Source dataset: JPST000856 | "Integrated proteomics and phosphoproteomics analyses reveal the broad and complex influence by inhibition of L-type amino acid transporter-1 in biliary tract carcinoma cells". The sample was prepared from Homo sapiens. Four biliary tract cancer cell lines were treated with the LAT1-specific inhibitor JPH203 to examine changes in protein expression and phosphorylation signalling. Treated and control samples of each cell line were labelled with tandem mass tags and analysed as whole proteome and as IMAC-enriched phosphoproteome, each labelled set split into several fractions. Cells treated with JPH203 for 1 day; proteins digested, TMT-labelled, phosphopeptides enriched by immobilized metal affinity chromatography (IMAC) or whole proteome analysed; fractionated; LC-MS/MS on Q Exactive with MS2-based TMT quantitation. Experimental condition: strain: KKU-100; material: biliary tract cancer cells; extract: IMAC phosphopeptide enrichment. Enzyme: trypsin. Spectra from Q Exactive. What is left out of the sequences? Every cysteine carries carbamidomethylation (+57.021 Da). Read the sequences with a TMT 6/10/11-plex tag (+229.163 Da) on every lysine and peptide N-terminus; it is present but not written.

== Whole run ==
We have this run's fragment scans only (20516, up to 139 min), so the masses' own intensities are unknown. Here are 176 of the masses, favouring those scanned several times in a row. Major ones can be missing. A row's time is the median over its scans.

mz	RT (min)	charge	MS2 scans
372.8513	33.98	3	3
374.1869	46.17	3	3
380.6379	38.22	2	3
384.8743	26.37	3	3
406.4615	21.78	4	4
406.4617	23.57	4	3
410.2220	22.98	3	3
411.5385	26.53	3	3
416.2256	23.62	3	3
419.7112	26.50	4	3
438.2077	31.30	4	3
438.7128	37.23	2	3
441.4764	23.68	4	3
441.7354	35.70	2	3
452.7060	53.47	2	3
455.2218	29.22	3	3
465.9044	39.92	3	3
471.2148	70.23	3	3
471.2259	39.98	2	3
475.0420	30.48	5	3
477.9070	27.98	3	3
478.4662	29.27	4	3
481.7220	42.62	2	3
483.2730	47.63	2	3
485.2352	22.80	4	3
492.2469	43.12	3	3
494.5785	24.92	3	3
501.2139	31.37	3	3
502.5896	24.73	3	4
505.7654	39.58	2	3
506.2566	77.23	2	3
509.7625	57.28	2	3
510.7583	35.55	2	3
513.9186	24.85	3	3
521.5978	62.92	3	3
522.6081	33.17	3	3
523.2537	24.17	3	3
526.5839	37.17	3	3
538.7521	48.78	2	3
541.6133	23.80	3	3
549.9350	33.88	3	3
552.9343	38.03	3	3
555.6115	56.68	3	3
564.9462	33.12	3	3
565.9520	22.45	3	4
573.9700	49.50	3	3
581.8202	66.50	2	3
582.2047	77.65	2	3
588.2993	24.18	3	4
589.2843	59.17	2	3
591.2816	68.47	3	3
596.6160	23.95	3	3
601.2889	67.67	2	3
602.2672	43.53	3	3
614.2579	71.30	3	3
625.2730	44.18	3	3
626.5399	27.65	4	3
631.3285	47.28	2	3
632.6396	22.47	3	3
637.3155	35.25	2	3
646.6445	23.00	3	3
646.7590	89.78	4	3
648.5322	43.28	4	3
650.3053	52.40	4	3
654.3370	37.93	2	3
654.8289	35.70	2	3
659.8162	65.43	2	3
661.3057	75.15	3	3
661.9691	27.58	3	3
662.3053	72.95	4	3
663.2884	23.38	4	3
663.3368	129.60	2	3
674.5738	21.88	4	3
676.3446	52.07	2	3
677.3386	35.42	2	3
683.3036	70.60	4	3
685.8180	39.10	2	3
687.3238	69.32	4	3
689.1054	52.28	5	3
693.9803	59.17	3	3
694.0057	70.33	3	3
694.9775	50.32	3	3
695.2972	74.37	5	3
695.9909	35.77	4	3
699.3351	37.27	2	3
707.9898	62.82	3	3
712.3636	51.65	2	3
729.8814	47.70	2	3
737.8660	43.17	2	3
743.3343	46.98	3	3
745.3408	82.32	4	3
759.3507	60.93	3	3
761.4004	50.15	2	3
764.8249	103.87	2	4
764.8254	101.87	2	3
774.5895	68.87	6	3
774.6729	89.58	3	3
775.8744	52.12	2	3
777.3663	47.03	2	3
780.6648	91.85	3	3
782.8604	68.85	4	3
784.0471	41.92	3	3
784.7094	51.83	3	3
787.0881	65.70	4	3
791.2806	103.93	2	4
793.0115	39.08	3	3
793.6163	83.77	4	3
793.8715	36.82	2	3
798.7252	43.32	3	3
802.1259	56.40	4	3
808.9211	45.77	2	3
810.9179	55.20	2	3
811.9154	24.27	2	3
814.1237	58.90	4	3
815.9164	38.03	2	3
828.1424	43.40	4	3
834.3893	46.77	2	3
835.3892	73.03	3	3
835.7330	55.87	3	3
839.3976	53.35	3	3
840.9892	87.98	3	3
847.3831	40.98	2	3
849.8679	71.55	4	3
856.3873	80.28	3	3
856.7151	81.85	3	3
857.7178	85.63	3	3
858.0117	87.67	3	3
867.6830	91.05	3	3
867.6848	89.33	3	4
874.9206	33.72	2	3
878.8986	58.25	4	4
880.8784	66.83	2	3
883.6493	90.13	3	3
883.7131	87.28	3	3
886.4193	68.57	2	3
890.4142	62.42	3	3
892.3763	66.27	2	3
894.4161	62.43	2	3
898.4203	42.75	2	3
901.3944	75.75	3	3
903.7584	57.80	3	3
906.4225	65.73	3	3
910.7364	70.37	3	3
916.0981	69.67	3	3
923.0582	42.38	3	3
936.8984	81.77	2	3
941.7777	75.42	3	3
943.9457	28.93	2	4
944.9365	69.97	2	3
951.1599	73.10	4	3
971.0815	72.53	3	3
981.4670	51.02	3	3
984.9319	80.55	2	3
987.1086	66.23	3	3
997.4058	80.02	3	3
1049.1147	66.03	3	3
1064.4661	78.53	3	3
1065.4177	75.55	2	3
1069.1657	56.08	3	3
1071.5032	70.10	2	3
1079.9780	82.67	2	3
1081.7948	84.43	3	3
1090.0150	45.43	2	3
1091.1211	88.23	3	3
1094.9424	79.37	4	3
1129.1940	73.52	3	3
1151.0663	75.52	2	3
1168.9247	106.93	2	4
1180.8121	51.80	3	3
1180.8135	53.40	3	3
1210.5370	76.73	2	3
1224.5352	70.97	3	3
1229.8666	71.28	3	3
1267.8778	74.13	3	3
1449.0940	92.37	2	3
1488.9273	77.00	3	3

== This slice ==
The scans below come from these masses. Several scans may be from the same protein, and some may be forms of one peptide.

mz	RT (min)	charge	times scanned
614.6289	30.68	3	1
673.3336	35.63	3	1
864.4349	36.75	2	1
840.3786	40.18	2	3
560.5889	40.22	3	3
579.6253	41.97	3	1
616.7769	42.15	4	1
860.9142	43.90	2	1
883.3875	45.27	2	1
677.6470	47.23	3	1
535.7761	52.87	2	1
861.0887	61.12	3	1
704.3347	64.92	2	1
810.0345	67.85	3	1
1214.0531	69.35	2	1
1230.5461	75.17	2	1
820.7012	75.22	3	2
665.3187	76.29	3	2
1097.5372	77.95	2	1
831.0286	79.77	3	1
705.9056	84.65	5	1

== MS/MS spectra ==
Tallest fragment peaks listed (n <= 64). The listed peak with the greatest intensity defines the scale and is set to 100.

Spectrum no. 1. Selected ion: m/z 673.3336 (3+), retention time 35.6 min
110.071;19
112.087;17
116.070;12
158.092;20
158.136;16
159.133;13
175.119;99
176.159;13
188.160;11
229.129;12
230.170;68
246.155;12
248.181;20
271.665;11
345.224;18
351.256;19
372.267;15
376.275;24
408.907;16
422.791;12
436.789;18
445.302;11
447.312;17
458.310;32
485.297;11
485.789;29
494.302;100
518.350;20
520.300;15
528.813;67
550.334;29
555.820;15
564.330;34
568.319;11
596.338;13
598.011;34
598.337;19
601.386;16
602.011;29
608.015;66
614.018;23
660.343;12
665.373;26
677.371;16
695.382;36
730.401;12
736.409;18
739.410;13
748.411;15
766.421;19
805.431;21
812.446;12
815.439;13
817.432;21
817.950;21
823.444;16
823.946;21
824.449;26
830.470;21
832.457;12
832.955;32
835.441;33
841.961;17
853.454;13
Ions assigned: 175.119 is y1 +R; 246.155 is y2 +A; 345.224 is y3 +V; 372.267 is b2^2+ +KR; 436.789 is b3^2+ +E; 494.302 is b4^2+ +D; 158.092 is y1-NH3; 229.129 is y2-NH3; 695.382 is y7-H3PO4; 766.421 is y8-H3PO4; 485.297 is b4-H2O^2+; 485.789 is b4-NH3^2+; 528.813 is b5-H3PO4^2+; 564.330 is b6-H3PO4^2+; 112.087 is imm R-NH3; 230.170 is tag ion
Proposed sequence: KREDS[Phospho]APPSS[Phospho]VAR
Confidence: 60%
Alternatives: KREDS[Phospho]APPS[Phospho]SVAR 35%
Same sequence; the site is what is uncertain.
From: GTP-binding protein 4 (GTPBP4, Q9BZE4)

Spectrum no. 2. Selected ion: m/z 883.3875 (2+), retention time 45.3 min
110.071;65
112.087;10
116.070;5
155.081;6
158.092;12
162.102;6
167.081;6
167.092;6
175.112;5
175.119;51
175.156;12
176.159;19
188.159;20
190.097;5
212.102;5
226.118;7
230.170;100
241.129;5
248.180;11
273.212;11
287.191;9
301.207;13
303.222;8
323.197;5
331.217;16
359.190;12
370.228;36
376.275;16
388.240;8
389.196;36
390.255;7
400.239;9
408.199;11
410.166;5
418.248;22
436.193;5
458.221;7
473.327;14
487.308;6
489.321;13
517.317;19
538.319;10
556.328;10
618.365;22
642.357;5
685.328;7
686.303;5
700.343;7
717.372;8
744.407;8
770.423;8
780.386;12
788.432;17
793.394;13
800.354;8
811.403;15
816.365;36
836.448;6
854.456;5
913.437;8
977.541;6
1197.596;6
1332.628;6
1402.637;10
Ions assigned: 175.119 is y1 +R; 331.217 is b1 +T; 418.248 is b2 +S; 517.317 is b3 +V; 618.365 is b4 +T; 158.092 is y1-NH3; 389.196 is y3-CH4SO; 816.365 is y7-CH4SO; 400.239 is b2-H2O; 788.432 is b6-H3PO4; 303.222 is a1; 390.255 is a2; 489.321 is a3; 112.087 is imm R-NH3; 230.170 is tag ion
Proposed sequence: TSVTTS[Phospho]PQSDMM[Oxidation]R
Confidence: 40%
Alternatives: TSVTTS[Phospho]PQSDM[Oxidation]MR 40%; TSVTT[Phospho]SPQSDM[Oxidation]MR 10%; TSVTTSPQS[Phospho]DM[Oxidation]MR 5%
Same sequence; the site is what is uncertain.
From: Germinal-center associated nuclear protein (MCM3AP, O60318)

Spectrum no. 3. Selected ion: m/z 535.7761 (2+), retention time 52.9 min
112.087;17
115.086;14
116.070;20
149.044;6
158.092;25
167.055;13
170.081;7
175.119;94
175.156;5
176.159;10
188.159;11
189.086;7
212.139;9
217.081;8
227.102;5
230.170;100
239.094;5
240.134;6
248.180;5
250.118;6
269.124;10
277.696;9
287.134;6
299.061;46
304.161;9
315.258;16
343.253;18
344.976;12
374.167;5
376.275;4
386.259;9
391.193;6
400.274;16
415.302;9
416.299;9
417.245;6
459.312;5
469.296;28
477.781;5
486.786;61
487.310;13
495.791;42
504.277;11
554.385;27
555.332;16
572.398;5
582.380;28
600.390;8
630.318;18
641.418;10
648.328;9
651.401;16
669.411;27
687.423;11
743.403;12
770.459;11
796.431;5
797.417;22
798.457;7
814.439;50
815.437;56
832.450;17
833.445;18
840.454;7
Ions assigned: 175.119 is y1 +R; 304.161 is y2 +E; 391.193 is y3 +S; 504.277 is y4 +L; 343.253 is b1 +L; 400.274 is b2 +G; 158.092 is y1-NH3; 287.134 is y2-NH3; 374.167 is y3-NH3; 630.318 is y6-H3PO4; 469.296 is b3-H3PO4; 582.380 is b4-H3PO4; 669.411 is b5-H3PO4; 798.457 is b6-H3PO4; 315.258 is a1; 486.786 is parent-H3PO4^2+; 112.087 is imm R-NH3; 230.170 is tag ion
Proposed sequence: LGS[Phospho]LSER
Confidence: 99%
From: Perilipin-3 (PLIN3, O60664)

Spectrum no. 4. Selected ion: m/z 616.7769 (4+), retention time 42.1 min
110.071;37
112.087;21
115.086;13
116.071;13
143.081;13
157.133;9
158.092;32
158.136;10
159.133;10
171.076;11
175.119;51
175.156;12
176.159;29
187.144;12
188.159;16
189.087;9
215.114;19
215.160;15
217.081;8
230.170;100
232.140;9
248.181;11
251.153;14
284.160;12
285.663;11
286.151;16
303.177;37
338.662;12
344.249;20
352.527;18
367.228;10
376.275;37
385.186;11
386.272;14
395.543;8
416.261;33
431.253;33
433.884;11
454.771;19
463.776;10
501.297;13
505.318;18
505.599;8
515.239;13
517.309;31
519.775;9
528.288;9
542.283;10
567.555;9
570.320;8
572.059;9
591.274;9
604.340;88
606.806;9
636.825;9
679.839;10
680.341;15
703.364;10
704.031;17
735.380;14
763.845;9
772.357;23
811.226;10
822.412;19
Ions assigned: 175.119 is y1 +R; 232.140 is y2 +G; 303.177 is y3 +A; 416.261 is y4 +L; 517.309 is y5 +T; 604.340 is y6 +S; 735.380 is y7 +M; 822.412 is y8 +S; 386.272 is b1 +R; 501.297 is b2 +N[Deamidated]; 251.153 is b2^2+; 158.092 is y1-NH3; 215.114 is y2-NH3; 286.151 is y3-NH3; 570.320 is b3-H2O; 285.663 is b3-H2O^2+; 542.283 is b7-H2O^2+; 606.806 is b8-H2O^2+; 772.357 is b11-H3PO4^2+; 171.076 is int(ST-H2O); 189.087 is int(ST); 110.071 is imm H; 112.087 is imm R-NH3; 230.170 is tag ion
Proposed sequence: RN[Deamidated]SYRGHES[Phospho]EDSMSTLAGR with an M+1 precursor
Confidence: 90%
From: Neogenin (NEO1, Q92859)

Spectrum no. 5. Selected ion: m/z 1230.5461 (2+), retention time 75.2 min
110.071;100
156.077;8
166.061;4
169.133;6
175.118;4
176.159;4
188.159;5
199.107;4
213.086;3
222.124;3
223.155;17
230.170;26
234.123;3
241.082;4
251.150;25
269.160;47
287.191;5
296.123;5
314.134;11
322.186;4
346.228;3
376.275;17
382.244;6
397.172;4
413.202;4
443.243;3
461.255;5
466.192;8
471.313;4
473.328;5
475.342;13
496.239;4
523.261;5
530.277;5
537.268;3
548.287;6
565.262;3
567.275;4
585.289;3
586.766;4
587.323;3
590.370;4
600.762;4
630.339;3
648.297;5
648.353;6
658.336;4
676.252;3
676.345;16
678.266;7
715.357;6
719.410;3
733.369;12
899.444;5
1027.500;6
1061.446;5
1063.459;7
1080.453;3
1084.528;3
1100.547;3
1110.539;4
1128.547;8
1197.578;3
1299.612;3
Ions assigned: 269.160 is y2 +HL; 382.244 is y3 +I; 287.191 is b1 +G; 461.255 is b3 +SS; 548.287 is b4 +S; 676.345 is b5 +Q; 733.369 is b6 +G; 251.150 is y2-H2O; 565.262 is y10-H2O^2+; 443.243 is b3-H2O; 530.277 is b4-H2O; 658.336 is b5-H2O; 715.357 is b6-H2O; 899.444 is b8-H3PO4; 1027.500 is b9-H3PO4; 1128.547 is b10-H3PO4; 346.228 is a2; 648.353 is a5; 199.107 is int(PT); 296.123 is int(PTD-H2O); 314.134 is int(PTD); 322.186 is int(AIH); 413.202 is int(PTDV); 585.289 is int(PTDVTA); 110.071 is imm H; 230.170 is tag ion
Proposed sequence: GSSSQGPS[Phospho]QTST[Phospho]PTDVTAIHL
Confidence: 35%
Alternatives: GSSSQGPS[Phospho]QTSTPT[Phospho]DVTAIHL 15%; GSSSQGPS[Phospho]QTS[Phospho]TPTDVTAIHL 10%; GSSSQGPSQT[Phospho]ST[Phospho]PTDVTAIHL 10%
Same sequence; the site is what is uncertain.
From: G1/S-specific cyclin-D3 (CCND3, P30281), if the peptide is right

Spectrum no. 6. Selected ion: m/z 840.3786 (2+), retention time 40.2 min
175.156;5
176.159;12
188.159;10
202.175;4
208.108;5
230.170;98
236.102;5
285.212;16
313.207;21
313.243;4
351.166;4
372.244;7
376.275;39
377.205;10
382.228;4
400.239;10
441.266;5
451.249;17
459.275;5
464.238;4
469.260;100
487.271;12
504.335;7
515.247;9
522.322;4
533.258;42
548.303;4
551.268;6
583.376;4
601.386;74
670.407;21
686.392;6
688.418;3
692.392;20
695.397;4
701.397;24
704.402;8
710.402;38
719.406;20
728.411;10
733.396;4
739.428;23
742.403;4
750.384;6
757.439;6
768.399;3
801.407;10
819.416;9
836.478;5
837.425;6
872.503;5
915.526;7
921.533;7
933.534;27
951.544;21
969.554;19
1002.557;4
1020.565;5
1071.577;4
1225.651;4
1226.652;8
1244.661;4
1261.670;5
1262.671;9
Ions assigned: 376.275 is y1 +K; 504.335 is y2 +Q; 601.386 is y3 +P; 377.205 is b1 +M[Oxidation]; 464.238 is b2 +S; 583.376 is y3-H2O; 670.407 is y4-H3PO4; 750.384 is y4-H2O; 757.439 is y5-H3PO4; 951.544 is y7-H3PO4; 400.239 is b2-CH4SO; 533.258 is b3-H3PO4; 230.170 is tag ion
Proposed sequence: M[Oxidation]SS[Phospho]PPSS[Phospho]PQK
Confidence: 75%
Alternatives: M[Oxidation]SS[Phospho]PPS[Phospho]SPQK 20%
Same sequence; the site is what is uncertain.
From: Fibronectin type-III domain-containing protein 3A (FNDC3A, Q9Y2H6)

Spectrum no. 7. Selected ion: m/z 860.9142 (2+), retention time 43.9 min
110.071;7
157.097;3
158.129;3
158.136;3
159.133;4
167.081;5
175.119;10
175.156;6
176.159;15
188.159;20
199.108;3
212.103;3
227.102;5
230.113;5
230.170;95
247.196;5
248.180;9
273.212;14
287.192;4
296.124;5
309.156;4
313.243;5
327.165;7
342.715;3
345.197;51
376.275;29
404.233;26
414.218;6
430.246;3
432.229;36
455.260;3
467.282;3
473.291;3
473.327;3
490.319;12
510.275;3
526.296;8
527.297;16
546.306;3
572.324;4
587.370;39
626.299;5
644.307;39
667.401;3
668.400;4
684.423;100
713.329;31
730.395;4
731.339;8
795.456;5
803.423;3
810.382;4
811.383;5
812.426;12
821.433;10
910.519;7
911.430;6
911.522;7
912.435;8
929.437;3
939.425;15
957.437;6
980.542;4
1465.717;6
Ions assigned: 376.275 is y1 +K; 490.319 is y2 +N; 587.370 is y3 +P; 684.423 is y4 +P; 910.519 is y6 +PE; 345.197 is b1 +D; 432.229 is b2 +S; 644.307 is b4 +PD; 473.291 is y2-NH3; 667.401 is y4-NH3; 795.456 is y5-H2O; 414.218 is b2-H2O; 626.299 is b4-H2O; 713.329 is b5-H3PO4; 810.382 is b6-H3PO4; 939.425 is b7-H3PO4; 404.233 is a2; 199.108 is int(PE-CO); 212.103 is int(PN); 227.102 is int(PE); 309.156 is int(PPN); 230.170 is tag ion; 911.522 is y6 isotope
Proposed sequence: DSPDS[Phospho]PEPPNK
Confidence: 99%
From: Integrator complex subunit 13 (INTS13, Q9NVM9)

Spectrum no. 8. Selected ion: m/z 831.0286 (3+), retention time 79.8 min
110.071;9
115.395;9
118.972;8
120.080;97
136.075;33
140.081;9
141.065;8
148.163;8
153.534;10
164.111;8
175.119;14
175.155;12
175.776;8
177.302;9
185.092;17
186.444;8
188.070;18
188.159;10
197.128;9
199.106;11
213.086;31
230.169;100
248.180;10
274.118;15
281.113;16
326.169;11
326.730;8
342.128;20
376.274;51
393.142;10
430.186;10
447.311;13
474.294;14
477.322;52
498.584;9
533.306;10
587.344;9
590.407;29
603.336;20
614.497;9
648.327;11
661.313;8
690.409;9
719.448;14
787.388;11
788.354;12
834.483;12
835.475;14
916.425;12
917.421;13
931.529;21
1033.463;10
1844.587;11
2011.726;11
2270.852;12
Ions assigned: 376.274 is y1 +K; 477.322 is y2 +T; 590.407 is y3 +L; 719.448 is y4 +E; 834.483 is y5 +D; 931.529 is y6 +P; 474.294 is b2 +ML; 603.336 is b3 +E; 787.388 is b5-H3PO4; 916.425 is b6-H3PO4; 342.128 is int(EPD); 136.075 is imm Y; 230.169 is tag ion; 917.421 is b6-H3PO4 isotope
Proposed sequence: MLEDS[Phospho]ESS[Phospho]YEPDELTK
Confidence: 35%
Alternatives: MLEDS[Phospho]ES[Phospho]SYEPDELTK 30%; MLEDS[Phospho]ESSY[Phospho]EPDELTK 20%; MLEDSES[Phospho]S[Phospho]YEPDELTK 10%
Same sequence; the site is what is uncertain.
From: Neogenin (NEO1, Q92859)

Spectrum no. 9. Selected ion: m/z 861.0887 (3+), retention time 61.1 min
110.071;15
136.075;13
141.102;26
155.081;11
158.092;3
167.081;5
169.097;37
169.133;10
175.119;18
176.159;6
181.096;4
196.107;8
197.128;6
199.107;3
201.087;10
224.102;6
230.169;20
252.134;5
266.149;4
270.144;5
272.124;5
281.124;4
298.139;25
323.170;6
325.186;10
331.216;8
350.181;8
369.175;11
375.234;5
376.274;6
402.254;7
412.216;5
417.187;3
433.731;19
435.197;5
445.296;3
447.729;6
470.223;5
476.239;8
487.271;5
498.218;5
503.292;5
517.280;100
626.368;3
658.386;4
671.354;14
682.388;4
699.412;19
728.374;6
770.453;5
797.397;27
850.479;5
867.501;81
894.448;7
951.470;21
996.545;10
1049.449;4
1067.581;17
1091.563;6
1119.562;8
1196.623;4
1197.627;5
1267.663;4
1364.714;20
Ions assigned: 175.119 is y1 +R; 375.234 is y3 +SL; 503.292 is y4 +Q; 699.412 is y6 +PV; 770.453 is y7 +A; 867.501 is y8 +P; 996.545 is y9 +E; 1067.581 is y10 +A; 1196.623 is y11 +E; 1267.663 is y12 +A; 1364.714 is y13 +P; 331.216 is b1 +T; 402.254 is b2 +A; 517.280 is b3 +D; 671.354 is b5 +PG; 728.374 is b6 +G; 1049.449 is b9 +S[Phospho]PG; 158.092 is y1-NH3; 682.388 is y6-NH3; 850.479 is y8-NH3; 797.397 is b7-H3PO4; 894.448 is b8-H3PO4; 951.470 is b9-H3PO4; 1119.562 is b11-H3PO4; 141.102 is int(PA-CO); 155.081 is int(PG); 169.097 is int(PA); 169.133 is int(PV-CO); 197.128 is int(PV); 201.087 is int(AE); 252.134 is int(PGP); 266.149 is int(PAP); 272.124 is int(AEA); 298.139 is int(PAE); 323.170 is int(PGPA); 325.186 is int(PVQ); 369.175 is int(APAE); 412.216 is int(PVQS); 498.218 is int(PAEAE); 230.169 is tag ion; 1197.627 is y11 isotope
Proposed sequence: TADPGGS[Phospho]PGPAPAEAEPAPVQSLR
Confidence: 99%
From: Glycoprotein endo-alpha-1,2-mannosidase-like protein (MANEAL, Q5VSG8)

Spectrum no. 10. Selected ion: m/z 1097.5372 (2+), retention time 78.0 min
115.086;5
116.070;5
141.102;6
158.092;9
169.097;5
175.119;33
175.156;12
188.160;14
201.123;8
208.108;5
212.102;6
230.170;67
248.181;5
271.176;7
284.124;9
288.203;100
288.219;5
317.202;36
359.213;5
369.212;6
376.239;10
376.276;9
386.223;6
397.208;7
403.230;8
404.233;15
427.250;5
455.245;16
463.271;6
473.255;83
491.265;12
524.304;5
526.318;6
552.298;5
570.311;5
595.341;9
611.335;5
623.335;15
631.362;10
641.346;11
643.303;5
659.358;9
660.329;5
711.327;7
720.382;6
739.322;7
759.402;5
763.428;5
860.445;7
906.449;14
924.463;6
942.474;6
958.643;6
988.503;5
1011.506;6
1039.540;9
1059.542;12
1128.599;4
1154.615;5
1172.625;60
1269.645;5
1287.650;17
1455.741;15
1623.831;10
Ions assigned: 175.119 is y1 +R; 288.203 is y2 +L; 403.230 is y3 +D; 660.329 is y5 +QE; 759.402 is y6 +V; 860.445 is y7 +T; 988.503 is y8 +Q; 1059.542 is y9 +A; 1172.625 is y10 +I; 1287.650 is y11 +D; 1455.741 is y13 +PA; 1623.831 is y15 +PA; 317.202 is b1 +S; 404.233 is b2 +S; 739.322 is b5 +S[Phospho]PA; 158.092 is y1-NH3; 271.176 is y2-NH3; 643.303 is y5-NH3; 1154.615 is y10-H2O; 1269.645 is y11-H2O; 386.223 is b2-H2O; 473.255 is b3-H3PO4; 570.311 is b4-H3PO4; 641.346 is b5-H3PO4; 924.463 is b8-H3PO4; 376.239 is a2; 711.327 is a5; 141.102 is int(PA-CO); 169.097 is int(PA); 201.123 is int(TV); 284.124 is int(PAD); 397.208 is int(PADI); 230.170 is tag ion
Proposed sequence: SSS[Phospho]PAPADIAQTVQEDLR
Confidence: 99%
From: Ras GTPase-activating protein-binding protein 1 (G3BP1, Q13283)

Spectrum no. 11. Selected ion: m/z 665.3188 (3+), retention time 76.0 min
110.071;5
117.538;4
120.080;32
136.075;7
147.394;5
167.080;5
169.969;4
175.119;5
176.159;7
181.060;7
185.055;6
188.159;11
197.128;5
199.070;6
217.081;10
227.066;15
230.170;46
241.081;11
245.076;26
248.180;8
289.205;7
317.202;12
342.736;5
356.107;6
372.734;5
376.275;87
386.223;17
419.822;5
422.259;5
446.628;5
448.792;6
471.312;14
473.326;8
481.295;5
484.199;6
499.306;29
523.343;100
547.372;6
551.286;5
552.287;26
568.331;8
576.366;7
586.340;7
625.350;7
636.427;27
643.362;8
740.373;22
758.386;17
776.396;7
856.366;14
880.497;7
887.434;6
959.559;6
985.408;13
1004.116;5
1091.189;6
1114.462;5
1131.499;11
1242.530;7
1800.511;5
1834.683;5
Ions assigned: 376.275 is y1 +K; 523.343 is y2 +F; 636.427 is y3 +L; 880.497 is y5 +DE; 317.202 is b1 +S; 484.199 is b2 +S[Phospho]; 856.366 is b6; 985.408 is b7 +E; 386.223 is b2-H3PO4; 499.306 is b3-H3PO4; 586.340 is b4-H3PO4; 643.362 is b5-H3PO4; 758.386 is b6-H3PO4; 887.434 is b7-H3PO4; 1131.499 is b9-H3PO4; 289.205 is a1; 217.081 is int(DE-CO); 227.066 is int(DE-H2O); 245.076 is int(DE); 120.080 is imm F; 230.170 is tag ion
Proposed sequence: SS[Phospho]LSGDEEDELFK
Confidence: 95%
From: FK506-binding protein 15 (FKBP15, Q5T1M5)

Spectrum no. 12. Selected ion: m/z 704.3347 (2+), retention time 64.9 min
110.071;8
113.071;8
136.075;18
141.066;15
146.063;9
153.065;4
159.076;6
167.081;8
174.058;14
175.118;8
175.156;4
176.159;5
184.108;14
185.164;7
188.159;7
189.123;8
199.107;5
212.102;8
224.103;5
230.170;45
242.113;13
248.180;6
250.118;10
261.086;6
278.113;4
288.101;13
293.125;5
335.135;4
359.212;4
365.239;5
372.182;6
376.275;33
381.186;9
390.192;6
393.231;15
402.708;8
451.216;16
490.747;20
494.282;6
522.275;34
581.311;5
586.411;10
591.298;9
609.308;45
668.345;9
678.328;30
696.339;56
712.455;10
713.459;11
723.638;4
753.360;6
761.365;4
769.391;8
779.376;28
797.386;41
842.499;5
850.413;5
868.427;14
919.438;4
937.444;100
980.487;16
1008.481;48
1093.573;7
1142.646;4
Ions assigned: 189.123 is y2 +VA; 393.231 is b1 +Y; 522.275 is b2 +E; 609.308 is b3 +S; 696.339 is b4 +S; 797.386 is b5 +T; 868.427 is b6 +A; 591.298 is b3-H2O; 678.328 is b4-H2O; 779.376 is b5-H2O; 850.413 is b6-H2O; 937.444 is b7-H3PO4; 1008.481 is b8-H3PO4; 365.239 is a1; 494.282 is a2; 581.311 is a3; 668.345 is a4; 769.391 is a5; 136.075 is imm Y; 230.170 is tag ion
Proposed sequence: YESSTAS[Phospho]ALVA
Confidence: 99%
From: Small ribosomal subunit protein uS15 (RPS13, P62277)

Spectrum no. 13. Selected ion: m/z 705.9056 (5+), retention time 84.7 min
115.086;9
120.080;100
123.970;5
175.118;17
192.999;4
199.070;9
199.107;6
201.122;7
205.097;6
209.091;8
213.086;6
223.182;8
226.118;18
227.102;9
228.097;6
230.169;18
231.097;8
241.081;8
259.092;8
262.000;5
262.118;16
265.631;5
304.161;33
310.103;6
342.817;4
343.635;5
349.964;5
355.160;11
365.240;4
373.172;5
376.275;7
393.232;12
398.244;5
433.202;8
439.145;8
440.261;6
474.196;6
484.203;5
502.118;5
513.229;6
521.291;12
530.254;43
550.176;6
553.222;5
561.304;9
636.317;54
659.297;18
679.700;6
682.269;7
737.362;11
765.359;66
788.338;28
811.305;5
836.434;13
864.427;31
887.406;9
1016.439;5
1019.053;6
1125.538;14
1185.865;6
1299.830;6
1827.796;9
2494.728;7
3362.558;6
Ions assigned: 175.118 is y1 +R; 304.161 is y2 +E; 433.202 is y3 +E; 530.254 is y4 +P; 265.631 is y4^2+; 659.297 is y5 +E; 788.338 is y6 +E; 887.406 is y7 +V; 393.232 is b1 +Y; 521.291 is b2 +Q; 636.317 is b3 +D; 765.359 is b4 +E; 864.427 is b5 +V; 1125.538 is b8 +FGG; 513.229 is y4-NH3; 365.240 is a1; 737.362 is a4; 836.434 is a5; 199.107 is int(EP-CO); 201.122 is int(VT); 205.097 is int(FG); 209.091 is int(EP-H2O); 213.086 is int(TE-H2O); 226.118 is int(PQ); 227.102 is int(EP); 231.097 is int(TE); 241.081 is int(EE-H2O); 259.092 is int(EE); 262.118 is int(FGG); 355.160 is int(EPQ); 484.203 is int(EPQE); 120.080 is imm F; 230.169 is tag ion
Proposed sequence: YQDEVFGGFVTEPQEES[Phospho]EEEVEEPEER
Confidence: 55%
Alternatives: YQDEVFGGFVT[Phospho]EPQEESEEEVEEPEER 40%
Same sequence; the site is what is uncertain.
From: Ras GTPase-activating protein-binding protein 1 (G3BP1, Q13283)

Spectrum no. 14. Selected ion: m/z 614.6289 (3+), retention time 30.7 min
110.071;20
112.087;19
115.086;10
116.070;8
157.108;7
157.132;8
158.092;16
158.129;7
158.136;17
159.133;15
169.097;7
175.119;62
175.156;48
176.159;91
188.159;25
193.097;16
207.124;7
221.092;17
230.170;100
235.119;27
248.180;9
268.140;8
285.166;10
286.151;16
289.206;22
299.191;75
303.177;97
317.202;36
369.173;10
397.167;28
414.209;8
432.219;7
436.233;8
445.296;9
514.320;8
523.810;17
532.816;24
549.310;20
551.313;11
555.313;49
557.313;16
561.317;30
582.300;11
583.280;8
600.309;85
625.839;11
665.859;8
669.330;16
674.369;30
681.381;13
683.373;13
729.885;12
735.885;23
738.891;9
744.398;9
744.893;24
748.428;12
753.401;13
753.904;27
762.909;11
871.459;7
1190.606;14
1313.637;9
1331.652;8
Ions assigned: 175.119 is y1 +R; 303.177 is y2 +Q; 432.219 is y3 +E; 600.309 is y5 +PA; 397.167 is b1 +S[Phospho]; 157.108 is y1-H2O; 158.092 is y1-NH3; 285.166 is y2-H2O; 286.151 is y2-NH3; 414.209 is y3-H2O; 582.300 is y5-H2O; 583.280 is y5-NH3; 669.330 is y6-H3PO4; 557.313 is y8-H3PO4^2+; 625.839 is y9-H3PO4^2+; 674.369 is y10-H3PO4^2+; 369.173 is a1; 110.071 is imm H; 112.087 is imm R-NH3; 230.170 is tag ion
Proposed sequence: S[Phospho]PHSKS[Phospho]PAEQR
Confidence: 95%
From: Serine/threonine-protein kinase A-Raf (ARAF, P10398)

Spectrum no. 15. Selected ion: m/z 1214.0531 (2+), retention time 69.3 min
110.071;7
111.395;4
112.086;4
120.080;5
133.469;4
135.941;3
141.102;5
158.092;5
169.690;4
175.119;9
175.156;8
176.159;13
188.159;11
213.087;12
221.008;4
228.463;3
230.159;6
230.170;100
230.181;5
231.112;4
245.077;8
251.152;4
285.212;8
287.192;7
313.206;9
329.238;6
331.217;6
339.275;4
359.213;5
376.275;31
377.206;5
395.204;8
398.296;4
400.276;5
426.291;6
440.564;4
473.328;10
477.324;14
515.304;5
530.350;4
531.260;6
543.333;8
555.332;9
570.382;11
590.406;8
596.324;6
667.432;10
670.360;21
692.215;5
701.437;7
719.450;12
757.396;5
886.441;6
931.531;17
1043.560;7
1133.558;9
Ions assigned: 376.275 is y1 +K; 477.324 is y2 +T; 590.406 is y3 +L; 719.450 is y4 +E; 931.531 is y6 +PD; 377.206 is b1 +M[Oxidation]; 701.437 is y4-H2O; 426.291 is b2-CH4SO; 555.332 is b3-CH4SO; 670.360 is b4-CH4SO; 230.170 is tag ion
Proposed sequence: M[Oxidation]LEDS[Phospho]ESSYEPDELTK
Confidence: 30%
Alternatives: M[Oxidation]LEDSESS[Phospho]YEPDELTK 25%; M[Oxidation]LEDSES[Phospho]SYEPDELTK 20%; M[Oxidation]LEDSESSY[Phospho]EPDELTK 10%
Same sequence; the site is what is uncertain.
From: Neogenin (NEO1, Q92859)

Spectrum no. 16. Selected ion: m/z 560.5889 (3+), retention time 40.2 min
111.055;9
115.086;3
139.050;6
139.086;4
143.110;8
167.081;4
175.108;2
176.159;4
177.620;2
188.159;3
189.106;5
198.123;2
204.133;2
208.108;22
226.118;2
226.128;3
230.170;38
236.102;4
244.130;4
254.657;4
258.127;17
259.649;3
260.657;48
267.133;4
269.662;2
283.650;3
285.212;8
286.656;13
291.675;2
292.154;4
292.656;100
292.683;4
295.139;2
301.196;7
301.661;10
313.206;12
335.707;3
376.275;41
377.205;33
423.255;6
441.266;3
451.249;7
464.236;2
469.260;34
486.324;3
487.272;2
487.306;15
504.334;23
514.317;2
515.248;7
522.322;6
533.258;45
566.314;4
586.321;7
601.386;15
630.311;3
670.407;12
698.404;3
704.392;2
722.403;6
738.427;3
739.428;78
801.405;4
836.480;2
Ions assigned: 376.275 is y1 +K; 504.334 is y2 +Q; 601.386 is y3 +P; 301.196 is y3^2+; 377.205 is b1 +M[Oxidation]; 464.236 is b2 +S; 486.324 is y2-H2O; 487.306 is y2-NH3; 292.683 is y3-NH3^2+; 670.407 is y4-H3PO4; 335.707 is y4-H3PO4^2+; 533.258 is b3-H3PO4; 630.311 is b4-H3PO4; 230.170 is tag ion
Proposed sequence: M[Oxidation]SS[Phospho]PPSS[Phospho]PQK
Confidence: 95%
From: Fibronectin type-III domain-containing protein 3A (FNDC3A, Q9Y2H6)

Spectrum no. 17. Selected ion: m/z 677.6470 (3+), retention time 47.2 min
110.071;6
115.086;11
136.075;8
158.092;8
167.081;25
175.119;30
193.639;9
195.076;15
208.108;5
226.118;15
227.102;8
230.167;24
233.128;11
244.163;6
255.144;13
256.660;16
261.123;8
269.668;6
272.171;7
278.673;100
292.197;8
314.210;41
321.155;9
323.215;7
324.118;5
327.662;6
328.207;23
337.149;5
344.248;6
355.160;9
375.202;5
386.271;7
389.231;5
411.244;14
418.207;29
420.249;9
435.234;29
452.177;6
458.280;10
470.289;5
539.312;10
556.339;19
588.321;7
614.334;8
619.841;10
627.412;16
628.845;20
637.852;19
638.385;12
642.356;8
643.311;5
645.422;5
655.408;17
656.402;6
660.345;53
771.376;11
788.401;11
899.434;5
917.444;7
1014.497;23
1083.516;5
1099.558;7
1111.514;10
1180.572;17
Ions assigned: 175.119 is y1 +R; 435.234 is y3 +PY; 660.345 is y5 +PQ; 788.401 is y6 +Q; 917.444 is y7 +E; 1014.497 is y8 +P; 386.271 is b1 +R; 193.639 is b1^2+; 244.163 is b2^2+ +T; 327.662 is b3^2+ +S[Phospho]; 158.092 is y1-NH3; 321.155 is y2-NH3; 418.207 is y3-NH3; 771.376 is y6-NH3; 899.434 is y7-H2O; 1083.516 is y9-H3PO4; 1180.572 is y10-H3PO4; 470.289 is b2-NH3; 556.339 is b3-H3PO4; 278.673 is b3-H3PO4^2+; 655.408 is b4-H3PO4; 328.207 is b4-H3PO4^2+; 226.118 is int(QP); 227.102 is int(PE); 233.128 is int(PY-CO); 261.123 is int(PY); 337.149 is int(PEQ-H2O); 355.160 is int(PEQ); 136.075 is imm Y
Proposed sequence: RTS[Phospho]VPS[Phospho]PEQPQPYR
Confidence: 98%
From: DENN domain-containing protein 1A (DENND1A, Q8TEH3)

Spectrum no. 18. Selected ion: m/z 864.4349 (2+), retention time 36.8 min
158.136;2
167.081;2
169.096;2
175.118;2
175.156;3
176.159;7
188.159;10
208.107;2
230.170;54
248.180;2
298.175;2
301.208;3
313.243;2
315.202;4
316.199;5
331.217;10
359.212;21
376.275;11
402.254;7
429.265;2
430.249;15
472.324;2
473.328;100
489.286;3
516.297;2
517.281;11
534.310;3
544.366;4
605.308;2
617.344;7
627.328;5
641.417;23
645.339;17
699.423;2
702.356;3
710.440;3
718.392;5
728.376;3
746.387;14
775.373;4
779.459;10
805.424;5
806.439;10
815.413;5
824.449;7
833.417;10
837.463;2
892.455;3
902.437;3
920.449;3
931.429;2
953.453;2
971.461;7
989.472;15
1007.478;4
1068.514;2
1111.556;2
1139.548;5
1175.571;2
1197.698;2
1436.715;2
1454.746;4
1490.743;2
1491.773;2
Ions assigned: 376.275 is y1 +K; 473.328 is y2 +P; 544.366 is y3 +A; 641.417 is y4 +P; 359.212 is b1 +E; 430.249 is b2 +A; 517.281 is b3 +S; 645.339 is b4 +Q; 746.387 is b5 +T; 833.417 is b6 +S; 920.449 is b7 +S; 710.440 is y5-H3PO4; 627.328 is b4-H2O; 728.376 is b5-H2O; 815.413 is b6-H2O; 902.437 is b7-H2O; 989.472 is b8-H3PO4; 331.217 is a1; 402.254 is a2; 489.286 is a3; 617.344 is a4; 718.392 is a5; 805.424 is a6; 892.455 is a7; 169.096 is int(PA); 230.170 is tag ion
Proposed sequence: EASQTSSS[Phospho]PAPK
Confidence: 98%
From: G1/S-specific cyclin-D3 (CCND3, P30281)

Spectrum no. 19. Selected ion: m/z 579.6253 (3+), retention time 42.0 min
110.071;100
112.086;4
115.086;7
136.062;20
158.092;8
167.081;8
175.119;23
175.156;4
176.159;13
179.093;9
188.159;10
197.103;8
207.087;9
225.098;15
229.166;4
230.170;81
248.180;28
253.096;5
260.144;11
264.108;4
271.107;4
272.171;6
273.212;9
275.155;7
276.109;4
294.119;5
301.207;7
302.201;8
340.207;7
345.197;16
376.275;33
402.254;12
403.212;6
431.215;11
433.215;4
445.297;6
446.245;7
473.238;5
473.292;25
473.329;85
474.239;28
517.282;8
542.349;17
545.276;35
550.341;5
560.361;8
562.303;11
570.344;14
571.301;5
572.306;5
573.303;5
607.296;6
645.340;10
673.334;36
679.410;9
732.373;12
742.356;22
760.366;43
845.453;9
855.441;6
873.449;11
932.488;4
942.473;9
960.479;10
Ions assigned: 376.275 is y1 +K; 473.329 is y2 +P; 345.197 is b1 +D; 474.239 is b2 +E; 545.276 is b3 +A; 673.334 is b4 +Q; 760.366 is b5 +S; 873.449 is b6 +L; 960.479 is b7 +S; 542.349 is y3-H3PO4; 679.410 is y4-H3PO4; 340.207 is y4-H3PO4^2+; 742.356 is b5-H2O; 855.441 is b6-H2O; 942.473 is b7-H2O; 446.245 is a2; 517.282 is a3; 645.340 is a4; 732.373 is a5; 845.453 is a6; 932.488 is a7; 197.103 is int(SH-CO); 207.087 is int(SH-H2O); 225.098 is int(SH); 110.071 is imm H; 230.170 is tag ion
Proposed sequence: DEAQSLSHS[Phospho]PK
Confidence: 98%
From: PDZ domain-containing protein 8 (PDZD8, Q8NEN9)

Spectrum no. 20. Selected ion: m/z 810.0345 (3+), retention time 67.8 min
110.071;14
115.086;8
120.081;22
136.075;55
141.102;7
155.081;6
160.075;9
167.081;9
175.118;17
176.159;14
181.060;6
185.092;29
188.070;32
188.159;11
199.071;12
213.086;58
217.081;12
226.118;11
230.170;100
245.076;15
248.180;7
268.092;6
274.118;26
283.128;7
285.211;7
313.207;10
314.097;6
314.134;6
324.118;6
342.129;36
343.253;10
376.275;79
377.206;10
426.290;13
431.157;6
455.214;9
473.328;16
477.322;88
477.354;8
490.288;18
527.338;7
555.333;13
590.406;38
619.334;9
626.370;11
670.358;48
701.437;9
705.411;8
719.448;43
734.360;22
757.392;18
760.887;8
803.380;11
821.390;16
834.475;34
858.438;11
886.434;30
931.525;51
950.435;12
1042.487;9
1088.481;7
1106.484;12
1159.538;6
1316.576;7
Ions assigned: 376.275 is y1 +K; 477.322 is y2 +T; 590.406 is y3 +L; 719.448 is y4 +E; 834.475 is y5 +D; 931.525 is y6 +P; 377.206 is b1 +M[Oxidation]; 490.288 is b2 +L; 619.334 is b3 +E; 734.360 is b4 +D; 821.390 is b5 +S; 950.435 is b6 +E; 701.437 is y4-H2O; 426.290 is b2-CH4SO; 555.333 is b3-CH4SO; 670.358 is b4-CH4SO; 757.392 is b5-CH4SO; 803.380 is b5-H2O; 886.434 is b6-CH4SO; 1106.484 is b8-H3PO4; 185.092 is int(PD-CO); 199.071 is int(SE-H2O); 213.086 is int(PD); 217.081 is int(SE); 245.076 is int(ED); 324.118 is int(EPD-H2O); 342.129 is int(EPD); 455.214 is int(PDEL); 136.075 is imm Y; 230.170 is tag ion
Proposed sequence: M[Oxidation]LEDSES[Phospho]SYEPDELTK with an M+1 precursor
Confidence: 60%
Alternatives: M[Oxidation]LEDSESS[Phospho]YEPDELTK with an M+1 precursor 30%; M[Oxidation]LEDSESSY[Phospho]EPDELTK with an M+1 precursor 10%
Same sequence; the site is what is uncertain.
From: Neogenin (NEO1, Q92859)

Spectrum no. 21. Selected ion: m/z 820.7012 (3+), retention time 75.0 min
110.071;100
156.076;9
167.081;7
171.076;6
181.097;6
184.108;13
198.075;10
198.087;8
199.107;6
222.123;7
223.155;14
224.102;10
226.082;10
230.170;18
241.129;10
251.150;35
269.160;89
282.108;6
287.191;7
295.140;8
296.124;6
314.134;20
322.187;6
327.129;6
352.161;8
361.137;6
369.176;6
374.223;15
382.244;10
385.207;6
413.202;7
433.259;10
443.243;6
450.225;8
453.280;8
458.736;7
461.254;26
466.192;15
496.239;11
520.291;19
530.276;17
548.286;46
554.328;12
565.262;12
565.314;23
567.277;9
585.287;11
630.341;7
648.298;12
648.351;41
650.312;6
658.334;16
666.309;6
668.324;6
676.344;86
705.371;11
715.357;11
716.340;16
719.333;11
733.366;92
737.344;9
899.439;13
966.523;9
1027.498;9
Ions assigned: 269.160 is y2 +HL; 382.244 is y3 +I; 453.280 is y4 +A; 554.328 is y5 +T; 966.523 is y9; 287.191 is b1 +G; 374.223 is b2 +S; 461.254 is b3 +S; 548.286 is b4 +S; 676.344 is b5 +Q; 733.366 is b6 +G; 251.150 is y2-H2O; 565.262 is y10-H2O^2+; 443.243 is b3-H2O; 530.276 is b4-H2O; 658.334 is b5-H2O; 715.357 is b6-H2O; 716.340 is b6-NH3; 899.439 is b8-H3PO4; 1027.498 is b9-H3PO4; 433.259 is a3; 520.291 is a4; 648.351 is a5; 705.371 is a6; 181.097 is int(PT-H2O); 199.107 is int(PT); 296.124 is int(PTD-H2O); 314.134 is int(PTD); 322.187 is int(AIH); 413.202 is int(PTDV); 585.287 is int(PTDVTA); 110.071 is imm H; 230.170 is tag ion
Proposed sequence: GSSSQGPS[Phospho]QTST[Phospho]PTDVTAIHL
Confidence: 55%
Alternatives: GSSSQGPS[Phospho]QTS[Phospho]TPTDVTAIHL 15%; GSSSQGPS[Phospho]QT[Phospho]STPTDVTAIHL 10%; GSSSQGPSQTS[Phospho]T[Phospho]PTDVTAIHL 5%
Same sequence; the site is what is uncertain.
From: G1/S-specific cyclin-D3 (CCND3, P30281)

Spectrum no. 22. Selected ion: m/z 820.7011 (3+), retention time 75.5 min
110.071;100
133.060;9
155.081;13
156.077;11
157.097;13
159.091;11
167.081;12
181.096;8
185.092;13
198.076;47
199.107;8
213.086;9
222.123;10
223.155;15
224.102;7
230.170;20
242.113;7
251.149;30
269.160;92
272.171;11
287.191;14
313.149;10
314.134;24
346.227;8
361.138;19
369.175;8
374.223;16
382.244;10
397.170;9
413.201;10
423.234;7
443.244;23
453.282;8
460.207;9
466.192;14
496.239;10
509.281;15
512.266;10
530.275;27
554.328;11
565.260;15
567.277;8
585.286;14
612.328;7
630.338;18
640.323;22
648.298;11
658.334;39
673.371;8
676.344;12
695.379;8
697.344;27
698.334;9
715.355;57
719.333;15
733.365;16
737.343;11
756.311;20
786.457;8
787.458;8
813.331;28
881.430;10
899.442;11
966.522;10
Ions assigned: 269.160 is y2 +HL; 382.244 is y3 +I; 453.282 is y4 +A; 554.328 is y5 +T; 966.522 is y9; 287.191 is b1 +G; 374.223 is b2 +S; 756.311 is b5 +S[Phospho]SQ; 813.331 is b6 +G; 251.149 is y2-H2O; 443.244 is b3-H3PO4; 530.275 is b4-H3PO4; 658.334 is b5-H3PO4; 715.355 is b6-H3PO4; 899.442 is b8-H3PO4; 346.227 is a2; 155.081 is int(GP); 157.097 is int(PS-CO); 167.081 is int(PS-H2O); 181.096 is int(PT-H2O); 185.092 is int(PS); 199.107 is int(PT); 224.102 is int(GPS-H2O); 242.113 is int(GPS); 313.149 is int(PSQ); 314.134 is int(PTD); 413.201 is int(PTDV); 423.234 is int(TAIH); 585.286 is int(PTDVTA); 110.071 is imm H; 230.170 is tag ion
Proposed sequence: GSS[Phospho]SQGPSQTST[Phospho]PTDVTAIHL
Confidence: 40%
Alternatives: GSSS[Phospho]QGPSQTST[Phospho]PTDVTAIHL 15%; GSS[Phospho]SQGPSQTS[Phospho]TPTDVTAIHL 10%; GSS[Phospho]SQGPSQT[Phospho]STPTDVTAIHL 10%
Same sequence; the site is what is uncertain.
From: G1/S-specific cyclin-D3 (CCND3, P30281), if the peptide is right

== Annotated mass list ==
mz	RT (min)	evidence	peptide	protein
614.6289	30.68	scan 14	S[Phospho]PHSKS[Phospho]PAEQR	ARAF
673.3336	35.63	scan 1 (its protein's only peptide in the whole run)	KREDS[Phospho]APPSS[Phospho]VAR (site uncertain)	GTPBP4 (rests on one peptide)
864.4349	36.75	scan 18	EASQTSSS[Phospho]PAPK	CCND3
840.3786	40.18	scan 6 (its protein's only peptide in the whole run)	M[Oxidation]SS[Phospho]PPSS[Phospho]PQK (site uncertain)	FNDC3A (rests on one peptide)
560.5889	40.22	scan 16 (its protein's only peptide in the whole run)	M[Oxidation]SS[Phospho]PPSS[Phospho]PQK	FNDC3A (rests on one peptide)
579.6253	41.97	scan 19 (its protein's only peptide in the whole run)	DEAQSLSHS[Phospho]PK	PDZD8 (rests on one peptide)
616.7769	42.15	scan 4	RN[Deamidated]SYRGHES[Phospho]EDSMSTLAGR with an M+1 precursor	NEO1
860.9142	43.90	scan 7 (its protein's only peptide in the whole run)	DSPDS[Phospho]PEPPNK	INTS13 (rests on one peptide)
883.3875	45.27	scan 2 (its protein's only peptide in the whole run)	TSVTTS[Phospho]PQSDMM[Oxidation]R (site uncertain)	MCM3AP (rests on one peptide)
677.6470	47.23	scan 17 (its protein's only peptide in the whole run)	RTS[Phospho]VPS[Phospho]PEQPQPYR	DENND1A (rests on one peptide)
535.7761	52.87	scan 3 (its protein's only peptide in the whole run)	LGS[Phospho]LSER	PLIN3 (rests on one peptide)
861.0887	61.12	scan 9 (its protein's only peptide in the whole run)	TADPGGS[Phospho]PGPAPAEAEPAPVQSLR	MANEAL (rests on one peptide)
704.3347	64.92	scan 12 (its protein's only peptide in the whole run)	YESSTAS[Phospho]ALVA	RPS13 (rests on one peptide)
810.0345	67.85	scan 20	M[Oxidation]LEDSES[Phospho]SYEPDELTK with an M+1 precursor (site uncertain)	NEO1
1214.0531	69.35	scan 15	M[Oxidation]LEDS[Phospho]ESSYEPDELTK (site uncertain)	NEO1
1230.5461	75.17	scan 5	GSSSQGPS[Phospho]QTST[Phospho]PTDVTAIHL (only a guess)	CCND3, if the peptide is right
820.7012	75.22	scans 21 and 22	GSSSQGPS[Phospho]QTST[Phospho]PTDVTAIHL (site uncertain)	CCND3
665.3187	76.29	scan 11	SS[Phospho]LSGDEEDELFK	FKBP15
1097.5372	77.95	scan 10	SSS[Phospho]PAPADIAQTVQEDLR	G3BP1
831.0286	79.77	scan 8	MLEDS[Phospho]ESS[Phospho]YEPDELTK (site uncertain)	NEO1
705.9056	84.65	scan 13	YQDEVFGGFVTEPQEES[Phospho]EEEVEEPEER (site uncertain)	G3BP1

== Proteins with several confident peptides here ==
- Scans 4, 8, 15 and 20: 2 peptides of Neogenin (NEO1, Q92859). These scans cover residues 1212-1230 and 1428-1443 of its 1461 residues.
- Scans 10 and 13: 2 peptides of Ras GTPase-activating protein-binding protein 1 (G3BP1, Q13283). These scans cover residues 133-159 and 230-247 of its 466 residues.
- Scans 18 and 21: 2 peptides of G1/S-specific cyclin-D3 (CCND3, P30281). These scans cover residues 257-268 and 272-292 of its 292 residues. Scans 5 and 22 may belong here too.